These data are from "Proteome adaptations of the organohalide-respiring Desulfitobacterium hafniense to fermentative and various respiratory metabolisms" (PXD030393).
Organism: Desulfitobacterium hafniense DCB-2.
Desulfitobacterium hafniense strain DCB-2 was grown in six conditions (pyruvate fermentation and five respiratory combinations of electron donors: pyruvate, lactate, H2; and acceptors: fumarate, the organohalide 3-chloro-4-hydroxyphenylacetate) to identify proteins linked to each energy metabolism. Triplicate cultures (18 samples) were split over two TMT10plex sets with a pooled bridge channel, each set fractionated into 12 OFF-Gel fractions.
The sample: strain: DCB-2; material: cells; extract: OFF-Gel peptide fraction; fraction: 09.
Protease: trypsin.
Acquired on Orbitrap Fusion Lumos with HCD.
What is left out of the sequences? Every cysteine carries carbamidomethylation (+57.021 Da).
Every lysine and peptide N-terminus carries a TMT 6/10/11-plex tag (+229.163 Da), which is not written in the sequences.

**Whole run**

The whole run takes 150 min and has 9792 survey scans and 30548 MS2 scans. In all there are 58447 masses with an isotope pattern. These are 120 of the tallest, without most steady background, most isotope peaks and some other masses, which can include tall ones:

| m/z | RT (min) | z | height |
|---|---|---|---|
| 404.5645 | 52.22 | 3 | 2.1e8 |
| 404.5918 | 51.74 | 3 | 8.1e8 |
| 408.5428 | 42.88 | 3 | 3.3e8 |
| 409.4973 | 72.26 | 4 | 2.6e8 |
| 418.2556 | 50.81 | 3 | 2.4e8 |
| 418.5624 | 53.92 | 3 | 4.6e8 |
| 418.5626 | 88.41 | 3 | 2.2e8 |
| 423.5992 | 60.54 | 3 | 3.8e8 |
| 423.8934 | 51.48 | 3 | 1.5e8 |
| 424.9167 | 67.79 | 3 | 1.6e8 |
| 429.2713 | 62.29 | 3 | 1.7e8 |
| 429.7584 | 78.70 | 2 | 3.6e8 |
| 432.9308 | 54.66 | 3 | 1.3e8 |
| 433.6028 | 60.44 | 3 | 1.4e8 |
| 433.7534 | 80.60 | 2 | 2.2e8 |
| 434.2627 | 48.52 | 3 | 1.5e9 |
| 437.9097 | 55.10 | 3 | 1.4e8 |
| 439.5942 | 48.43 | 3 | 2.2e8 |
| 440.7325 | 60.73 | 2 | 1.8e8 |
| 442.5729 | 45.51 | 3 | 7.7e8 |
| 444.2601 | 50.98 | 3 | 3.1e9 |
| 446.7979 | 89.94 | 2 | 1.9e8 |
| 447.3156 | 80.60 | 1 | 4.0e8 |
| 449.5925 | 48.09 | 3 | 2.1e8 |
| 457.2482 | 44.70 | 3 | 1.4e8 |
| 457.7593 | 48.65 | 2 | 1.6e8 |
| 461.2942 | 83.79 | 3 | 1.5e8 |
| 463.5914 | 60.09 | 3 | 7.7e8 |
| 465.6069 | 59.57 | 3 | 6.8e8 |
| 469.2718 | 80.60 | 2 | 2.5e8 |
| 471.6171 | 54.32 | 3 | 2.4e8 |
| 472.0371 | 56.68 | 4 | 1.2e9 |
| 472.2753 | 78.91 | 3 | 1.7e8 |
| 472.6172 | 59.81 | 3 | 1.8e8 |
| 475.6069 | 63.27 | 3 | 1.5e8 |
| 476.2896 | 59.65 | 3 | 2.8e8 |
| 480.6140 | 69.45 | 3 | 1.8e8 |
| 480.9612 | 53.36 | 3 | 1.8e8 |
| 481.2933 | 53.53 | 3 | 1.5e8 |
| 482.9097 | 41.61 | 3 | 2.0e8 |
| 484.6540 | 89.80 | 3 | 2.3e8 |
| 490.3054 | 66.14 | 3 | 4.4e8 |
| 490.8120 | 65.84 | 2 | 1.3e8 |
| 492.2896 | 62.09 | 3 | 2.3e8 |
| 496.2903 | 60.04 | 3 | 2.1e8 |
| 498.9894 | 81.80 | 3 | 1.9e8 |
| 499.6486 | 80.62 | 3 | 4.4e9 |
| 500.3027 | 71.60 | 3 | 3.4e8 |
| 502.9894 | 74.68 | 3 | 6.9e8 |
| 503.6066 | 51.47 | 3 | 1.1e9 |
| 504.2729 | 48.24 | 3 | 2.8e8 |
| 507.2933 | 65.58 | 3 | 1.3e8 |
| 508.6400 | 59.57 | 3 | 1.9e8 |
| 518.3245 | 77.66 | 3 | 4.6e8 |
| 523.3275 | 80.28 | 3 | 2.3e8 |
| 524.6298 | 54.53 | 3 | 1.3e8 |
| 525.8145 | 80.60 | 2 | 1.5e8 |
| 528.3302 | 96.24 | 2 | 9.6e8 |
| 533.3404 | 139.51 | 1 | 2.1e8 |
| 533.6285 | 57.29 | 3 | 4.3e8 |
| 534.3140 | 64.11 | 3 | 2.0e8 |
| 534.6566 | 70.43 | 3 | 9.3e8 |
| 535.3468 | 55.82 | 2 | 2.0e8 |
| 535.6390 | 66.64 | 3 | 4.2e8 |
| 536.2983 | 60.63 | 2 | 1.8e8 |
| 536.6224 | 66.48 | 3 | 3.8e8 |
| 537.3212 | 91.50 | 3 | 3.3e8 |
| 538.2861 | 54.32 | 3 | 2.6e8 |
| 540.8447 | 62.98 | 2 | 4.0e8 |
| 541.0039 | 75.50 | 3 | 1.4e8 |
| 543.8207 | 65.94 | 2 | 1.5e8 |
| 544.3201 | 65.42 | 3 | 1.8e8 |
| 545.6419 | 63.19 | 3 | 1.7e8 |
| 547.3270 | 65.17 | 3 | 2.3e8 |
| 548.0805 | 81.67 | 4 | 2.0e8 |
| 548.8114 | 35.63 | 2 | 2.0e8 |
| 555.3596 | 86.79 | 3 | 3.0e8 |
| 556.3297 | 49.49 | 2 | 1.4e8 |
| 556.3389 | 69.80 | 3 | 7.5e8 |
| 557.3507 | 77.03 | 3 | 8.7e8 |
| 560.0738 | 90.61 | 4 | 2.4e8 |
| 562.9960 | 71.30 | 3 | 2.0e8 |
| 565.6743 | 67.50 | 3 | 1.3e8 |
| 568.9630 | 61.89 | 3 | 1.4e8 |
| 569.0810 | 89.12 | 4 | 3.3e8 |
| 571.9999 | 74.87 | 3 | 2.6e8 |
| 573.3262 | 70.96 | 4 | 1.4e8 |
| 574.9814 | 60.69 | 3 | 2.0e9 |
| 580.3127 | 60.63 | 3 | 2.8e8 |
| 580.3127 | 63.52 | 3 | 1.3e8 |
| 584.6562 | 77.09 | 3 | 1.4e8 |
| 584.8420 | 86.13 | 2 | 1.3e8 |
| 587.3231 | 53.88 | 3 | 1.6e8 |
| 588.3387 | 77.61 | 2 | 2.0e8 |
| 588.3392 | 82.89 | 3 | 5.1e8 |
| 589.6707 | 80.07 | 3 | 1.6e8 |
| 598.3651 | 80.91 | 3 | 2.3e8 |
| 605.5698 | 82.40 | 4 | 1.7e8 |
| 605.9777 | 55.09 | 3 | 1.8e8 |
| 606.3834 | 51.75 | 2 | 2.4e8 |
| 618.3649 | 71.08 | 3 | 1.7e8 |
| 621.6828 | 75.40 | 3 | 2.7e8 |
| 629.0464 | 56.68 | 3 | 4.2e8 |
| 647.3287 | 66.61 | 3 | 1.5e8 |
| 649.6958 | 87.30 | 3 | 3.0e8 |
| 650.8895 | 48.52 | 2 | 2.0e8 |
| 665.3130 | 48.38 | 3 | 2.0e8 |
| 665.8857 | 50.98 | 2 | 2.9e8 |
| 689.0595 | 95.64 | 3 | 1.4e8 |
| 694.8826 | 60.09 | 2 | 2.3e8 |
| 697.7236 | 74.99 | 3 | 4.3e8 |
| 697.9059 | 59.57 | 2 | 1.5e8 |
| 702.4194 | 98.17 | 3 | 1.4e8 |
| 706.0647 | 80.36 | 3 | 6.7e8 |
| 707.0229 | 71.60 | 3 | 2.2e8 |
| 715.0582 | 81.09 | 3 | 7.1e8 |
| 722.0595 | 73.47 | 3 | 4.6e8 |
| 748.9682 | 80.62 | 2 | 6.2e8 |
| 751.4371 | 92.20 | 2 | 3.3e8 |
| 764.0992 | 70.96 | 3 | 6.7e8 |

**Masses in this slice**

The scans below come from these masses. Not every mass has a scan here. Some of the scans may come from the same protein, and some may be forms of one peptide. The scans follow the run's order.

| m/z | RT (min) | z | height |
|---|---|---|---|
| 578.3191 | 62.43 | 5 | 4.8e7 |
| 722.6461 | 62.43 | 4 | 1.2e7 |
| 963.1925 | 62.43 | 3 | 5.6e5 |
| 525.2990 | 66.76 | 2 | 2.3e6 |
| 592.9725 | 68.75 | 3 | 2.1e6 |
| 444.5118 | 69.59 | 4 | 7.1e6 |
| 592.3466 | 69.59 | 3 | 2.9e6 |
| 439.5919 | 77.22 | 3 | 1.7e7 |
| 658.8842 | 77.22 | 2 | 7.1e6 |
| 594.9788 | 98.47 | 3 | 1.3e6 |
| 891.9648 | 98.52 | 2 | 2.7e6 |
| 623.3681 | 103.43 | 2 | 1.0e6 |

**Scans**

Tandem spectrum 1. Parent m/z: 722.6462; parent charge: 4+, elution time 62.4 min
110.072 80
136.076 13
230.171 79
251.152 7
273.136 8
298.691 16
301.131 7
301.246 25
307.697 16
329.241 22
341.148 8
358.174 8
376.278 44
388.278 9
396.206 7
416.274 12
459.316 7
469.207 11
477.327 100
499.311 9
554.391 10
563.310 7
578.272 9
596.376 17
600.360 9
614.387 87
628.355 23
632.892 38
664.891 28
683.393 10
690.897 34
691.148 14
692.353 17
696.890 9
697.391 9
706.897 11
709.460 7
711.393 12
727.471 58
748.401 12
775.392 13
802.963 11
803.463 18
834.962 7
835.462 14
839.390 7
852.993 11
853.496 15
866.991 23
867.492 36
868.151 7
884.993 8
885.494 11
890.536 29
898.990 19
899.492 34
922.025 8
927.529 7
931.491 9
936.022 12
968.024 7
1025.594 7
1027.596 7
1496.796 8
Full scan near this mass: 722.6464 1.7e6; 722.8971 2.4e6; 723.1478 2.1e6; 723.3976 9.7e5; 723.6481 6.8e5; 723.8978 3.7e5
Top hit: VSM(ox)EM(ox)PVKPENQHYLHTK, 0.99
Ion assignments:
110.072 80 H immonium
136.076 13 Y immonium
230.171 79 intact tag
251.152 7 LH internal
273.136 8 HY-CO internal
298.691 16 y3-H2O(2+)
301.131 7 HY internal
301.246 25 a1
307.697 16 y3(2+)
329.241 22 b1
341.148 8 PEN internal
358.174 8 ?
376.278 44 y1
388.278 9 a2
396.206 7 ?
416.274 12 b2
459.316 7 y2-H2O
469.207 11 PENQ internal
477.327 100 y2
499.311 9 b3-CH4SO
554.391 10 PVK internal
563.310 7 b3
578.272 9 ?
596.376 17 y3-H2O
600.360 9 ?
614.387 87 y3
628.355 23 b4-CH4SO
632.892 38 ?
664.891 28 ?
683.393 10 ?
690.897 34 ?
691.148 14 ?
692.353 17 b4
696.890 9 b8(2+)
697.391 9 b8(2+) iso1
706.897 11 ?
709.460 7 y4-H2O
711.393 12 ?
727.471 58 y4
748.401 12 y10(2+)
775.392 13 b5-CH4SO
802.963 11 ?
803.463 18 ?
834.962 7 ?
835.462 14 ?
839.390 7 b5
852.993 11 ?
853.496 15 ?
866.991 23 ?
867.492 36 ?
868.151 7 ?
884.993 8 ?
885.494 11 ?
890.536 29 y5
898.990 19 ?
899.492 34 ?
922.025 8 ?
927.529 7 ?
931.491 9 ?
936.022 12 ?
968.024 7 ?
1025.594 7 ?
1027.596 7 y6
1496.796 8 ?

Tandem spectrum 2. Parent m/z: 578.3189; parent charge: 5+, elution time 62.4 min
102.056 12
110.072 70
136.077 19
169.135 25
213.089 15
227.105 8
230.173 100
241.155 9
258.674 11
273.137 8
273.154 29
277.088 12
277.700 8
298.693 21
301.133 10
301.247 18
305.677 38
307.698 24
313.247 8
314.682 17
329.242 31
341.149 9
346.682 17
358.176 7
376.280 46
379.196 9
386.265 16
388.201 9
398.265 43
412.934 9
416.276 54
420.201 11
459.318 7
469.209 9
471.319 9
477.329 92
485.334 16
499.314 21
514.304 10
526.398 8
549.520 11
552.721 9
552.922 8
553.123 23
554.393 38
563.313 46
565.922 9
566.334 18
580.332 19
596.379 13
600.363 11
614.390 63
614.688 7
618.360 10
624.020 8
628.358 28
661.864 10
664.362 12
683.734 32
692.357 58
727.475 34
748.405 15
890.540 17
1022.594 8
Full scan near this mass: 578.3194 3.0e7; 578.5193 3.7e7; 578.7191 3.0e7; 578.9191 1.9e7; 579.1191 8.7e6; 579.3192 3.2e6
The same neutral mass as scan 1, at another charge and at about the same time. Shared peaks include that scan's b4, y1, y2, y3, y3(2+), y4, y5 and y10(2+).
Top hit: VSM(ox)EM(ox)PVKPENQHYLHTK, 0.99
Ion assignments:
102.056 12 E immonium
110.072 70 H immonium
136.077 19 Y immonium
169.135 25 ?
213.089 15 ?
227.105 8 PE internal
230.173 100 intact tag
241.155 9 ?
258.674 11 ?
273.137 8 HY-CO internal
273.154 29 ?
277.088 12 M(ox)E internal
277.700 8 ?
298.693 21 y3-H2O(2+)
301.133 10 HY internal
301.247 18 a1
305.677 38 ?
307.698 24 y3(2+)
313.247 8 ?
314.682 17 ?
329.242 31 b1
341.149 9 PEN internal
346.682 17 ?
358.176 7 ?
376.280 46 y1
379.196 9 ?
386.265 16 ?
388.201 9 ?
398.265 43 b2-H2O
412.934 9 ?
416.276 54 b2
420.201 11 ?
459.318 7 y2-H2O
469.209 9 PENQ internal
471.319 9 ?
477.329 92 y2
485.334 16 ?
499.314 21 b3-CH4SO
514.304 10 y6(2+)
526.398 8 ?
549.520 11 ?
552.721 9 ?
552.922 8 ?
553.123 23 ?
554.393 38 PVK internal
563.313 46 b3
565.922 9 ?
566.334 18 ?
580.332 19 ?
596.379 13 y3-H2O
600.363 11 ?
614.390 63 y3
614.688 7 ?
618.360 10 y11(3+)
624.020 8 ?
628.358 28 b4-CH4SO
661.864 10 ?
664.362 12 a4
683.734 32 y13(3+)
692.357 58 b4
727.475 34 y4
748.405 15 y10(2+)
890.540 17 y5
1022.594 8 ?

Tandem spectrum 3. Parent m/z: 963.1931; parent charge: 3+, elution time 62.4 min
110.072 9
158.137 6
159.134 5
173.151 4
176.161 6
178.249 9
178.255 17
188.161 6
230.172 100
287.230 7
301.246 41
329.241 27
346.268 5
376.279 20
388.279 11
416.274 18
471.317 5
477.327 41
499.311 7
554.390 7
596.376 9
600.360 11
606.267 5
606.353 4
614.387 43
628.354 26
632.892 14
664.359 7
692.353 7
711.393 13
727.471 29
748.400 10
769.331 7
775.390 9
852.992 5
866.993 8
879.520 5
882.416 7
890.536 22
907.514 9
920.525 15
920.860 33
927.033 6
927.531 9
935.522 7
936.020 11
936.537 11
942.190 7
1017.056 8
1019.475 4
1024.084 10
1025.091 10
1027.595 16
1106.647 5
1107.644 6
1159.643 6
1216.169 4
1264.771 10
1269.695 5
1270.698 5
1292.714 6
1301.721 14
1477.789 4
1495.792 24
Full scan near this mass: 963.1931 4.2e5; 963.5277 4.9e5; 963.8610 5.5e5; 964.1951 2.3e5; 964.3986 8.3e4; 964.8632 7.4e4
Same neutral mass as scan 2, in a different charge state and at about the same time. Recurring here: scan 2's b2, b4, y1, y2, y3, y4, y5 and y10(2+).
Top hit: VSM(ox)EM(ox)PVKPENQHYLHTK, 0.99
Ion assignments:
110.072 9 H immonium
158.137 6 ?
159.134 5 ?
173.151 4 ?
176.161 6 ?
178.249 9 ?
178.255 17 ?
188.161 6 ?
230.172 100 intact tag
287.230 7 ?
301.246 41 a1
329.241 27 b1
346.268 5 ?
376.279 20 y1
388.279 11 a2
416.274 18 b2
471.317 5 ?
477.327 41 y2
499.311 7 b3-CH4SO
554.390 7 PVK internal
596.376 9 y3-H2O
600.360 11 ?
606.267 5 PENQH internal
606.353 4 ?
614.387 43 y3
628.354 26 b4-CH4SO
632.892 14 ?
664.359 7 a4
692.353 7 b4
711.393 13 ?
727.471 29 y4
748.400 10 y10(2+)
769.331 7 PENQHY internal
775.390 9 b5-CH4SO
852.992 5 ?
866.993 8 ?
879.520 5 ?
882.416 7 ?
890.536 22 y5
907.514 9 ?
920.525 15 ?
920.860 33 ?
927.033 6 y11(2+)
927.531 9 y11(2+) iso1
935.522 7 ?
936.020 11 ?
936.537 11 ?
942.190 7 ?
1017.056 8 ?
1019.475 4 ?
1024.084 10 ?
1025.091 10 y13(2+)
1027.595 16 y6
1106.647 5 ?
1107.644 6 ?
1159.643 6 ?
1216.169 4 ?
1264.771 10 ?
1269.695 5 y8
1270.698 5 y8 iso1
1292.714 6 ?
1301.721 14 ?
1477.789 4 y10-H2O
1495.792 24 y10

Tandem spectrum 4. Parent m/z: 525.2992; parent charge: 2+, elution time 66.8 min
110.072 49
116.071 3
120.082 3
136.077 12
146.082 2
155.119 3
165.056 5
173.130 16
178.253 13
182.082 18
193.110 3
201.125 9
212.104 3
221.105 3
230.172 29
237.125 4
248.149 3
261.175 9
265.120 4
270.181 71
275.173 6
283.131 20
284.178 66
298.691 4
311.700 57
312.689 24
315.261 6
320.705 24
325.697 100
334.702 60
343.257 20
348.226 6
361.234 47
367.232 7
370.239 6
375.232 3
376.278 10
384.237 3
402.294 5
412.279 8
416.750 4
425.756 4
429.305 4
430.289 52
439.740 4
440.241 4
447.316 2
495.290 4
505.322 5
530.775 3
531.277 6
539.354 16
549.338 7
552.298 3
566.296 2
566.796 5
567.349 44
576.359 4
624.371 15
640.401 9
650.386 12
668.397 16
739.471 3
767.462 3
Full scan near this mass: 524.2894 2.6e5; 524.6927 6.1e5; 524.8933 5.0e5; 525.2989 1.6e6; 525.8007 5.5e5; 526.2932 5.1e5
Top hit: LSHTVTY, 0.98
Ion assignments:
110.072 49 H immonium
116.071 3 ?
120.082 3 ?
136.077 12 Y immonium
146.082 2 ?
155.119 3 ?
165.056 5 ?
173.130 16 TV-CO internal
178.253 13 ?
182.082 18 y1
193.110 3 ?
201.125 9 TV internal
212.104 3 ?
221.105 3 ?
230.172 29 intact tag
237.125 4 ?
248.149 3 ?
261.175 9 ?
265.120 4 y2-H2O
270.181 71 ?
275.173 6 ?
283.131 20 y2
284.178 66 ?
298.691 4 ?
311.700 57 ?
312.689 24 ?
315.261 6 a1
320.705 24 ?
325.697 100 b4-H2O(2+)
334.702 60 b4(2+)
343.257 20 b1
348.226 6 ?
361.234 47 ?
367.232 7 ?
370.239 6 ?
375.232 3 b5-H2O(2+)
376.278 10 ?
384.237 3 b5(2+)
402.294 5 a2
412.279 8 b2-H2O
416.750 4 ?
425.756 4 b6-H2O(2+)
429.305 4 ?
430.289 52 b2
439.740 4 ?
440.241 4 ?
447.316 2 ?
495.290 4 ?
505.322 5 ?
530.775 3 ?
531.277 6 ?
539.354 16 a3
549.338 7 b3-H2O
552.298 3 ?
566.296 2 ?
566.796 5 ?
567.349 44 b3
576.359 4 ?
624.371 15 ?
640.401 9 a4
650.386 12 b4-H2O
668.397 16 b4
739.471 3 a5
767.462 3 b5

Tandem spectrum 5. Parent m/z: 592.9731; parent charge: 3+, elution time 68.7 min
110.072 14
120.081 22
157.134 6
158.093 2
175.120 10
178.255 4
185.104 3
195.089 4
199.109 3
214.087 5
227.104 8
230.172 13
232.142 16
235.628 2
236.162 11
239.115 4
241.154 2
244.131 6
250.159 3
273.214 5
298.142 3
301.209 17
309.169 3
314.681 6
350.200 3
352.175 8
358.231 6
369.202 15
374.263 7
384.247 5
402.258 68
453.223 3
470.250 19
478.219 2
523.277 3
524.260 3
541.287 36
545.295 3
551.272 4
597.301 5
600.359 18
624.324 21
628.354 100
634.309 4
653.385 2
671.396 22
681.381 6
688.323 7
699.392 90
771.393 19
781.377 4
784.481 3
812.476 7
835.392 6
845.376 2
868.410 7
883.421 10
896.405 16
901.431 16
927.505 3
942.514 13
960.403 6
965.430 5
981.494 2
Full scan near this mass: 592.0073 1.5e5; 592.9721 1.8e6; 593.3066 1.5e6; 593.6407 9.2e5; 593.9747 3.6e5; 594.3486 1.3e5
Top hit: ATPEAINFM(diox)ATHGR, 0.85
Ion assignments:
110.072 14 H immonium
120.081 22 F immonium
157.134 6 ?
158.093 2 y1-NH3
175.120 10 y1
178.255 4 ?
185.104 3 y3(2+)
195.089 4 HG internal
199.109 3 TP internal
214.087 5 ?
227.104 8 PE internal
230.172 13 intact tag
232.142 16 y2
235.628 2 y4(2+)
236.162 11 ?
239.115 4 TH internal
241.154 2 ?
244.131 6 ?
250.159 3 ?
273.214 5 a1
298.142 3 PEA internal
301.209 17 b1
309.169 3 ?
314.681 6 ?
350.200 3 ?
352.175 8 y3-NH3
358.231 6 ?
369.202 15 y3
374.263 7 a2
384.247 5 b2-H2O
402.258 68 b2
453.223 3 y4-NH3
470.250 19 y4
478.219 2 ?
523.277 3 y5-H2O
524.260 3 y5-NH3
541.287 36 y5
545.295 3 ?
551.272 4 ?
597.301 5 ?
600.359 18 a4
624.324 21 ?
628.354 100 b4
634.309 4 ?
653.385 2 ?
671.396 22 a5
681.381 6 b5-H2O
688.323 7 y12(2+)
699.392 90 b5
771.393 19 ?
781.377 4 ?
784.481 3 a6
812.476 7 b6
835.392 6 ?
845.376 2 ?
868.410 7 ?
883.421 10 ?
896.405 16 ?
901.431 16 ?
927.505 3 ?
942.514 13 ?
960.403 6 ?
965.430 5 y8
981.494 2 ?

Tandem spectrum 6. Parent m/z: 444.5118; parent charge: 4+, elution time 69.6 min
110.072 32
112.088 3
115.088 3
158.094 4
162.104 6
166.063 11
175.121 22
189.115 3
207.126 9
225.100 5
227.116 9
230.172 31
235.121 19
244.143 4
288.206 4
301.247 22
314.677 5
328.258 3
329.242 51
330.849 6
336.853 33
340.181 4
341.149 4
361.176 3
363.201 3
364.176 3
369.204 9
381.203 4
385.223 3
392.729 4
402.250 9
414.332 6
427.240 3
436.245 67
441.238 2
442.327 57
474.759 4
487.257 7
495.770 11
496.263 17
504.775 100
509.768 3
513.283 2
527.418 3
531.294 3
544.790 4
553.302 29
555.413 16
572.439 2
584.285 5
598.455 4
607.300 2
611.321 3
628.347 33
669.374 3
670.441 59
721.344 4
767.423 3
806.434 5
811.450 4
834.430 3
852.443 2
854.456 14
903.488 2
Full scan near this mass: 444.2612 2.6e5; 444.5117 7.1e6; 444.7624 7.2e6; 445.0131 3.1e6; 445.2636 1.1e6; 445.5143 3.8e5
Top hit: VLLDPHSRPENLR, 0.99
Ion assignments:
110.072 32 H immonium
112.088 3 R-NH3 immonium
115.088 3 ?
158.094 4 y1-NH3
162.104 6 ?
166.063 11 ?
175.121 22 y1
189.115 3 ?
207.126 9 PH-CO internal
225.100 5 HS internal
227.116 9 ?
230.172 31 intact tag
235.121 19 PH internal
244.143 4 SR internal
288.206 4 y2
301.247 22 a1
314.677 5 y5(2+)
328.258 3 ?
329.242 51 b1
330.849 6 ?
336.853 33 y8(3+)
340.181 4 ?
341.149 4 PEN internal
361.176 3 ?
363.201 3 ?
364.176 3 ?
369.204 9 y9(3+)
381.203 4 HSR internal
385.223 3 y3-NH3
392.729 4 y6(2+)
402.250 9 y3
414.332 6 a2
427.240 3 y7-H2O(2+)
436.245 67 y7(2+)
441.238 2 ?
442.327 57 b2
474.759 4 ?
487.257 7 ?
495.770 11 y8-H2O(2+)
496.263 17 y8-NH3(2+)
504.775 100 y8(2+)
509.768 3 ?
513.283 2 y4-H2O
527.418 3 a3
531.294 3 y4
544.790 4 y9-NH3(2+)
553.302 29 y9(2+)
555.413 16 b3
572.439 2 ?
584.285 5 ?
598.455 4 ?
607.300 2 ?
611.321 3 y5-NH3
628.347 33 y5
669.374 3 ?
670.441 59 b4
721.344 4 ?
767.423 3 y6-NH3
806.434 5 ?
811.450 4 ?
834.430 3 ?
852.443 2 ?
854.456 14 y7-NH3
903.488 2 ?

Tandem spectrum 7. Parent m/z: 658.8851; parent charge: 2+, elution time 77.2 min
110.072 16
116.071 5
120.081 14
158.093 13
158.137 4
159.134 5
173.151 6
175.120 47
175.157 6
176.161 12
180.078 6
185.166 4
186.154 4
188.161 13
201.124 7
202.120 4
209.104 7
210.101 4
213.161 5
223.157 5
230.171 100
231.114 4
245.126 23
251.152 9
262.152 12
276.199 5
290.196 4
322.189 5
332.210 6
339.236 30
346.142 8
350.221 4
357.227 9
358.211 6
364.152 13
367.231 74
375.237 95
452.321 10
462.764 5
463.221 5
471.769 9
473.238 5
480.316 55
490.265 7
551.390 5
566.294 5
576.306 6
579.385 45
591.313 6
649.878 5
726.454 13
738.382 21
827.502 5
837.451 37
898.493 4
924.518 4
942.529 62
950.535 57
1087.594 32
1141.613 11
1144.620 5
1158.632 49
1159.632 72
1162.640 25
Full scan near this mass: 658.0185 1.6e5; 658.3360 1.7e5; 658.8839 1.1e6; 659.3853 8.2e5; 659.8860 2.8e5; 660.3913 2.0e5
Top hit: HLVFTDISR, 0.99
Ion assignments:
110.072 16 H immonium
116.071 5 ?
120.081 14 F immonium
158.093 13 y1-NH3
158.137 4 ?
159.134 5 ?
173.151 6 ?
175.120 47 y1
175.157 6 ?
176.161 12 ?
180.078 6 ?
185.166 4 LV-CO internal
186.154 4 ?
188.161 13 ?
201.124 7 IS internal
202.120 4 ?
209.104 7 ?
210.101 4 ?
213.161 5 LV internal
223.157 5 ?
230.171 100 intact tag
231.114 4 ?
245.126 23 y2-NH3
251.152 9 ?
262.152 12 y2
276.199 5 ?
290.196 4 ?
322.189 5 ?
332.210 6 ?
339.236 30 a1
346.142 8 FTD-H2O internal
350.221 4 ?
357.227 9 y3-H2O
358.211 6 y3-NH3
364.152 13 FTD internal
367.231 74 b1
375.237 95 y3
452.321 10 a2
462.764 5 b6-H2O(2+)
463.221 5 VFTD internal
471.769 9 b6(2+)
473.238 5 y4-NH3
480.316 55 b2
490.265 7 y4
551.390 5 a3
566.294 5 ?
576.306 6 ?
579.385 45 b3
591.313 6 y5
649.878 5 p-H2O(2+)
726.454 13 b4
738.382 21 y6
827.502 5 b5
837.451 37 y7
898.493 4 ?
924.518 4 b6-H2O
942.529 62 b6
950.535 57 y8
1087.594 32 ?
1141.613 11 ?
1144.620 5 ?
1158.632 49 ?
1159.632 72 ?
1162.640 25 ?

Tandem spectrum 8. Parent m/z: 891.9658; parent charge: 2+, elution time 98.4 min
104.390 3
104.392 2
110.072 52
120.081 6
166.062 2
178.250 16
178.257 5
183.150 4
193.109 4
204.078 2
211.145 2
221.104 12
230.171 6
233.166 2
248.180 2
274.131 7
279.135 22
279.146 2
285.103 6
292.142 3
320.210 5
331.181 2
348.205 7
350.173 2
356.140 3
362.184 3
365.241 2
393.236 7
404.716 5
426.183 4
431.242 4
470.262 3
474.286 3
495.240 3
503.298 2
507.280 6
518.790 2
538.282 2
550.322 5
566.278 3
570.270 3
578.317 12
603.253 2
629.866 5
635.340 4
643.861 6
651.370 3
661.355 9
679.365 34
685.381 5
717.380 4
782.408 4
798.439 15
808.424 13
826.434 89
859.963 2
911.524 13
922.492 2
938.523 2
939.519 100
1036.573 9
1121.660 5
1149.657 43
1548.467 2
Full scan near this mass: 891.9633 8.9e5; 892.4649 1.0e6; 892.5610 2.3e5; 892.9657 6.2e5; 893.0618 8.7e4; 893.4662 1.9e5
Top hit: YNATFIPLHM(ox)APY, 0.99
Ion assignments:
104.390 3 ?
104.392 2 ?
110.072 52 H immonium
120.081 6 F immonium
166.062 2 ?
178.250 16 ?
178.257 5 ?
183.150 4 IP-CO internal
193.109 4 ?
204.078 2 ?
211.145 2 IP internal
221.104 12 ?
230.171 6 intact tag
233.166 2 ?
248.180 2 ?
274.131 7 ?
279.135 22 y2
279.146 2 ?
285.103 6 HM(ox) internal
292.142 3 ?
320.210 5 ?
331.181 2 ?
348.205 7 PLH internal
350.173 2 y3
356.140 3 HM(ox)A internal
362.184 3 ?
365.241 2 a1
393.236 7 b1
404.716 5 ?
426.183 4 ?
431.242 4 ?
470.262 3 ?
474.286 3 ?
495.240 3 PLHM(ox) internal
503.298 2 ?
507.280 6 b2
518.790 2 ?
538.282 2 ?
550.322 5 a3
566.278 3 PLHM(ox)A internal
570.270 3 y5-CH4SO
578.317 12 b3
603.253 2 ?
629.866 5 ?
635.340 4 ?
643.861 6 b9(2+)
651.370 3 a4
661.355 9 b4-H2O
679.365 34 b4
685.381 5 ?
717.380 4 b10(2+)
782.408 4 ?
798.439 15 a5
808.424 13 b5-H2O
826.434 89 b5
859.963 2 p-CH4SO(2+)
911.524 13 a6
922.492 2 b6-NH3
938.523 2 ?
939.519 100 b6
1036.573 9 b7
1121.660 5 a8
1149.657 43 b8
1548.467 2 ?

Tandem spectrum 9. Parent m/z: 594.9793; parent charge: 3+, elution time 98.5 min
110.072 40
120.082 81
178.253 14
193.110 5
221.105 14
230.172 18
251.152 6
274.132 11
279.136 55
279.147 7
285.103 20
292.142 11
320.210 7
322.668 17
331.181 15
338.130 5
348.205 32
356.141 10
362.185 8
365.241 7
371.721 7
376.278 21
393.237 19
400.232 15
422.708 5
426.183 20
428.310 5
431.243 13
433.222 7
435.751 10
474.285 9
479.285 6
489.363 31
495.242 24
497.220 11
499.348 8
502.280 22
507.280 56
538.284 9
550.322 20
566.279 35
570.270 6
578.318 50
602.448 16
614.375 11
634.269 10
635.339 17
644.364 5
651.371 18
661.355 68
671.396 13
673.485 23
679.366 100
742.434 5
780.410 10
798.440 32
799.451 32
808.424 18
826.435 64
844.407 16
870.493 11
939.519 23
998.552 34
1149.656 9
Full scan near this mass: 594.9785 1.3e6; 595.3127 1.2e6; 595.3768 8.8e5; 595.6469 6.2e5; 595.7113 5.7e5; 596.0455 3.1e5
The same neutral mass as scan 8, in a different charge state and at about the same time. Shared peaks include scan 8's b1, b2, b3, b4, b5, b6, b8 and y2.
Top hit: YNATFIPLHM(ox)APY, 0.85; else YNATFIPLH(ox)MAPY, 0.15
Ion assignments for the first candidate:
110.072 40 H immonium
120.082 81 F immonium
178.253 14 ?
193.110 5 ?
221.105 14 ?
230.172 18 intact tag
251.152 6 LH internal
274.132 11 ?
279.136 55 y2
279.147 7 ?
285.103 20 HM(ox) internal
292.142 11 ?
320.210 7 ?
322.668 17 ?
331.181 15 ?
338.130 5 ?
348.205 32 PLH internal
356.141 10 HM(ox)A internal
362.185 8 ?
365.241 7 a1
371.721 7 ?
376.278 21 ?
393.237 19 b1
400.232 15 ?
422.708 5 y7(2+)
426.183 20 ?
428.310 5 ?
431.243 13 ?
433.222 7 ?
435.751 10 ?
474.285 9 ?
479.285 6 a2
489.363 31 ?
495.242 24 PLHM(ox) internal
497.220 11 ?
499.348 8 ?
502.280 22 ?
507.280 56 b2
538.284 9 ?
550.322 20 a3
566.279 35 PLHM(ox)A internal
570.270 6 y5-CH4SO
578.318 50 b3
602.448 16 ?
614.375 11 ?
634.269 10 y5
635.339 17 ?
644.364 5 ?
651.371 18 a4
661.355 68 b4-H2O
671.396 13 ?
673.485 23 ?
679.366 100 b4
742.434 5 ?
780.410 10 y7-CH4SO
798.440 32 a5
799.451 32 a5 iso1
808.424 18 b5-H2O
826.435 64 b5
844.407 16 y7
870.493 11 ?
939.519 23 b6
998.552 34 ?
1149.656 9 b8

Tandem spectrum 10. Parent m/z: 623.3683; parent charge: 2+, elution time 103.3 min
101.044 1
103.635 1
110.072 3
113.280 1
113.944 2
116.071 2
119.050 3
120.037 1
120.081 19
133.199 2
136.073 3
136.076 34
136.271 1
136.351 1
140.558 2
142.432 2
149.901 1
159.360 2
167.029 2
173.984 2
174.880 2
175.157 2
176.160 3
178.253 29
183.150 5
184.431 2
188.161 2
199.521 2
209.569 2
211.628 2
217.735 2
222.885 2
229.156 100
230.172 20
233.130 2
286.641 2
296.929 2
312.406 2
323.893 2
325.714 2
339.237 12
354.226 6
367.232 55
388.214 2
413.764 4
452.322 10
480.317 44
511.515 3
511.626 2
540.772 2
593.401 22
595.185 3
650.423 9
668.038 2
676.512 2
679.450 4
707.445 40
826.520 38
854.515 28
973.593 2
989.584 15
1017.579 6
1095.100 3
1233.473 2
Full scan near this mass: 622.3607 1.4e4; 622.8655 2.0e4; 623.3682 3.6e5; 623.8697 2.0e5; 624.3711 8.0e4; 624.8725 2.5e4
Top hit: HIIGGFYPL, 0.98
Ion assignments:
101.044 1 ?
103.635 1 ?
110.072 3 H immonium
113.280 1 ?
113.944 2 ?
116.071 2 ?
119.050 3 ?
120.037 1 ?
120.081 19 F immonium
133.199 2 ?
136.073 3 ?
136.076 34 Y immonium
136.271 1 ?
136.351 1 ?
140.558 2 ?
142.432 2 ?
149.901 1 ?
159.360 2 ?
167.029 2 ?
173.984 2 ?
174.880 2 ?
175.157 2 ?
176.160 3 ?
178.253 29 ?
183.150 5 ?
184.431 2 ?
188.161 2 ?
199.521 2 ?
209.569 2 ?
211.628 2 ?
217.735 2 ?
222.885 2 ?
229.156 100 y2
230.172 20 intact tag
233.130 2 ?
286.641 2 ?
296.929 2 ?
312.406 2 ?
323.893 2 ?
325.714 2 b4(2+)
339.237 12 a1
354.226 6 b5(2+)
367.232 55 b1
388.214 2 ?
413.764 4 ?
452.322 10 a2
480.317 44 b2
511.515 3 ?
511.626 2 ?
540.772 2 ?
593.401 22 b3
595.185 3 ?
650.423 9 b4
668.038 2 ?
676.512 2 ?
679.450 4 a5
707.445 40 b5
826.520 38 a6
854.515 28 b6
973.593 2 ?
989.584 15 a7
1017.579 6 b7
1095.100 3 ?
1233.473 2 ?

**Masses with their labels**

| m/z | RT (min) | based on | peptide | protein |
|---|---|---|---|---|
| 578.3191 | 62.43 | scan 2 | VSM(ox)EM(ox)PVKPENQHYLHTK | ribBA |
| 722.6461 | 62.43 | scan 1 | VSM(ox)EM(ox)PVKPENQHYLHTK | ribBA |
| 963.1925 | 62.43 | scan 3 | VSM(ox)EM(ox)PVKPENQHYLHTK | ribBA |
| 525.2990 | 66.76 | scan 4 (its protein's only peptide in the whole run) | LSHTVTY | Uncharacterized protein (B8FVT7) (rests on one peptide) |
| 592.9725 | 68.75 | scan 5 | ATPEAINFM(diox)ATHGR | ribBA |
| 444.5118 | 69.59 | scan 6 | VLLDPHSRPENLR | ribBA |
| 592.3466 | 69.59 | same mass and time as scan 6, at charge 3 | VLLDPHSRPENLR | ribBA |
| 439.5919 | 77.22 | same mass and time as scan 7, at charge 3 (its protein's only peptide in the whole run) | HLVFTDISR | hisA (rests on one peptide) |
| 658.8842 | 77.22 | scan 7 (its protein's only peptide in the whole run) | HLVFTDISR | hisA (rests on one peptide) |
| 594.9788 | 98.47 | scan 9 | YNATFIPLHM(ox)APY (site uncertain) | Uroporphyrinogen decarboxylase (URO-D) domain-containing protein (B8FSB3) |
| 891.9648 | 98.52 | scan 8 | YNATFIPLHM(ox)APY | Uroporphyrinogen decarboxylase (URO-D) domain-containing protein (B8FSB3) |
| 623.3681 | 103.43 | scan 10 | HIIGGFYPL | Uroporphyrinogen decarboxylase (URO-D) domain-containing protein (B8FSB3) |

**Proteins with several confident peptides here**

- Scans 1, 2, 3, 5 and 6: 3 peptides of Riboflavin biosynthesis protein RibBA (ribBA, B8FXB5). These scans cover residues 42-55, 111-123 and 373-390 of its 402 residues.
- Scans 8, 9 and 10: 2 peptides of Uroporphyrinogen decarboxylase (URO-D) domain-containing protein (Dhaf_3885, B8FSB3). These scans cover residues 231-243 and 313-321 of its 381 residues.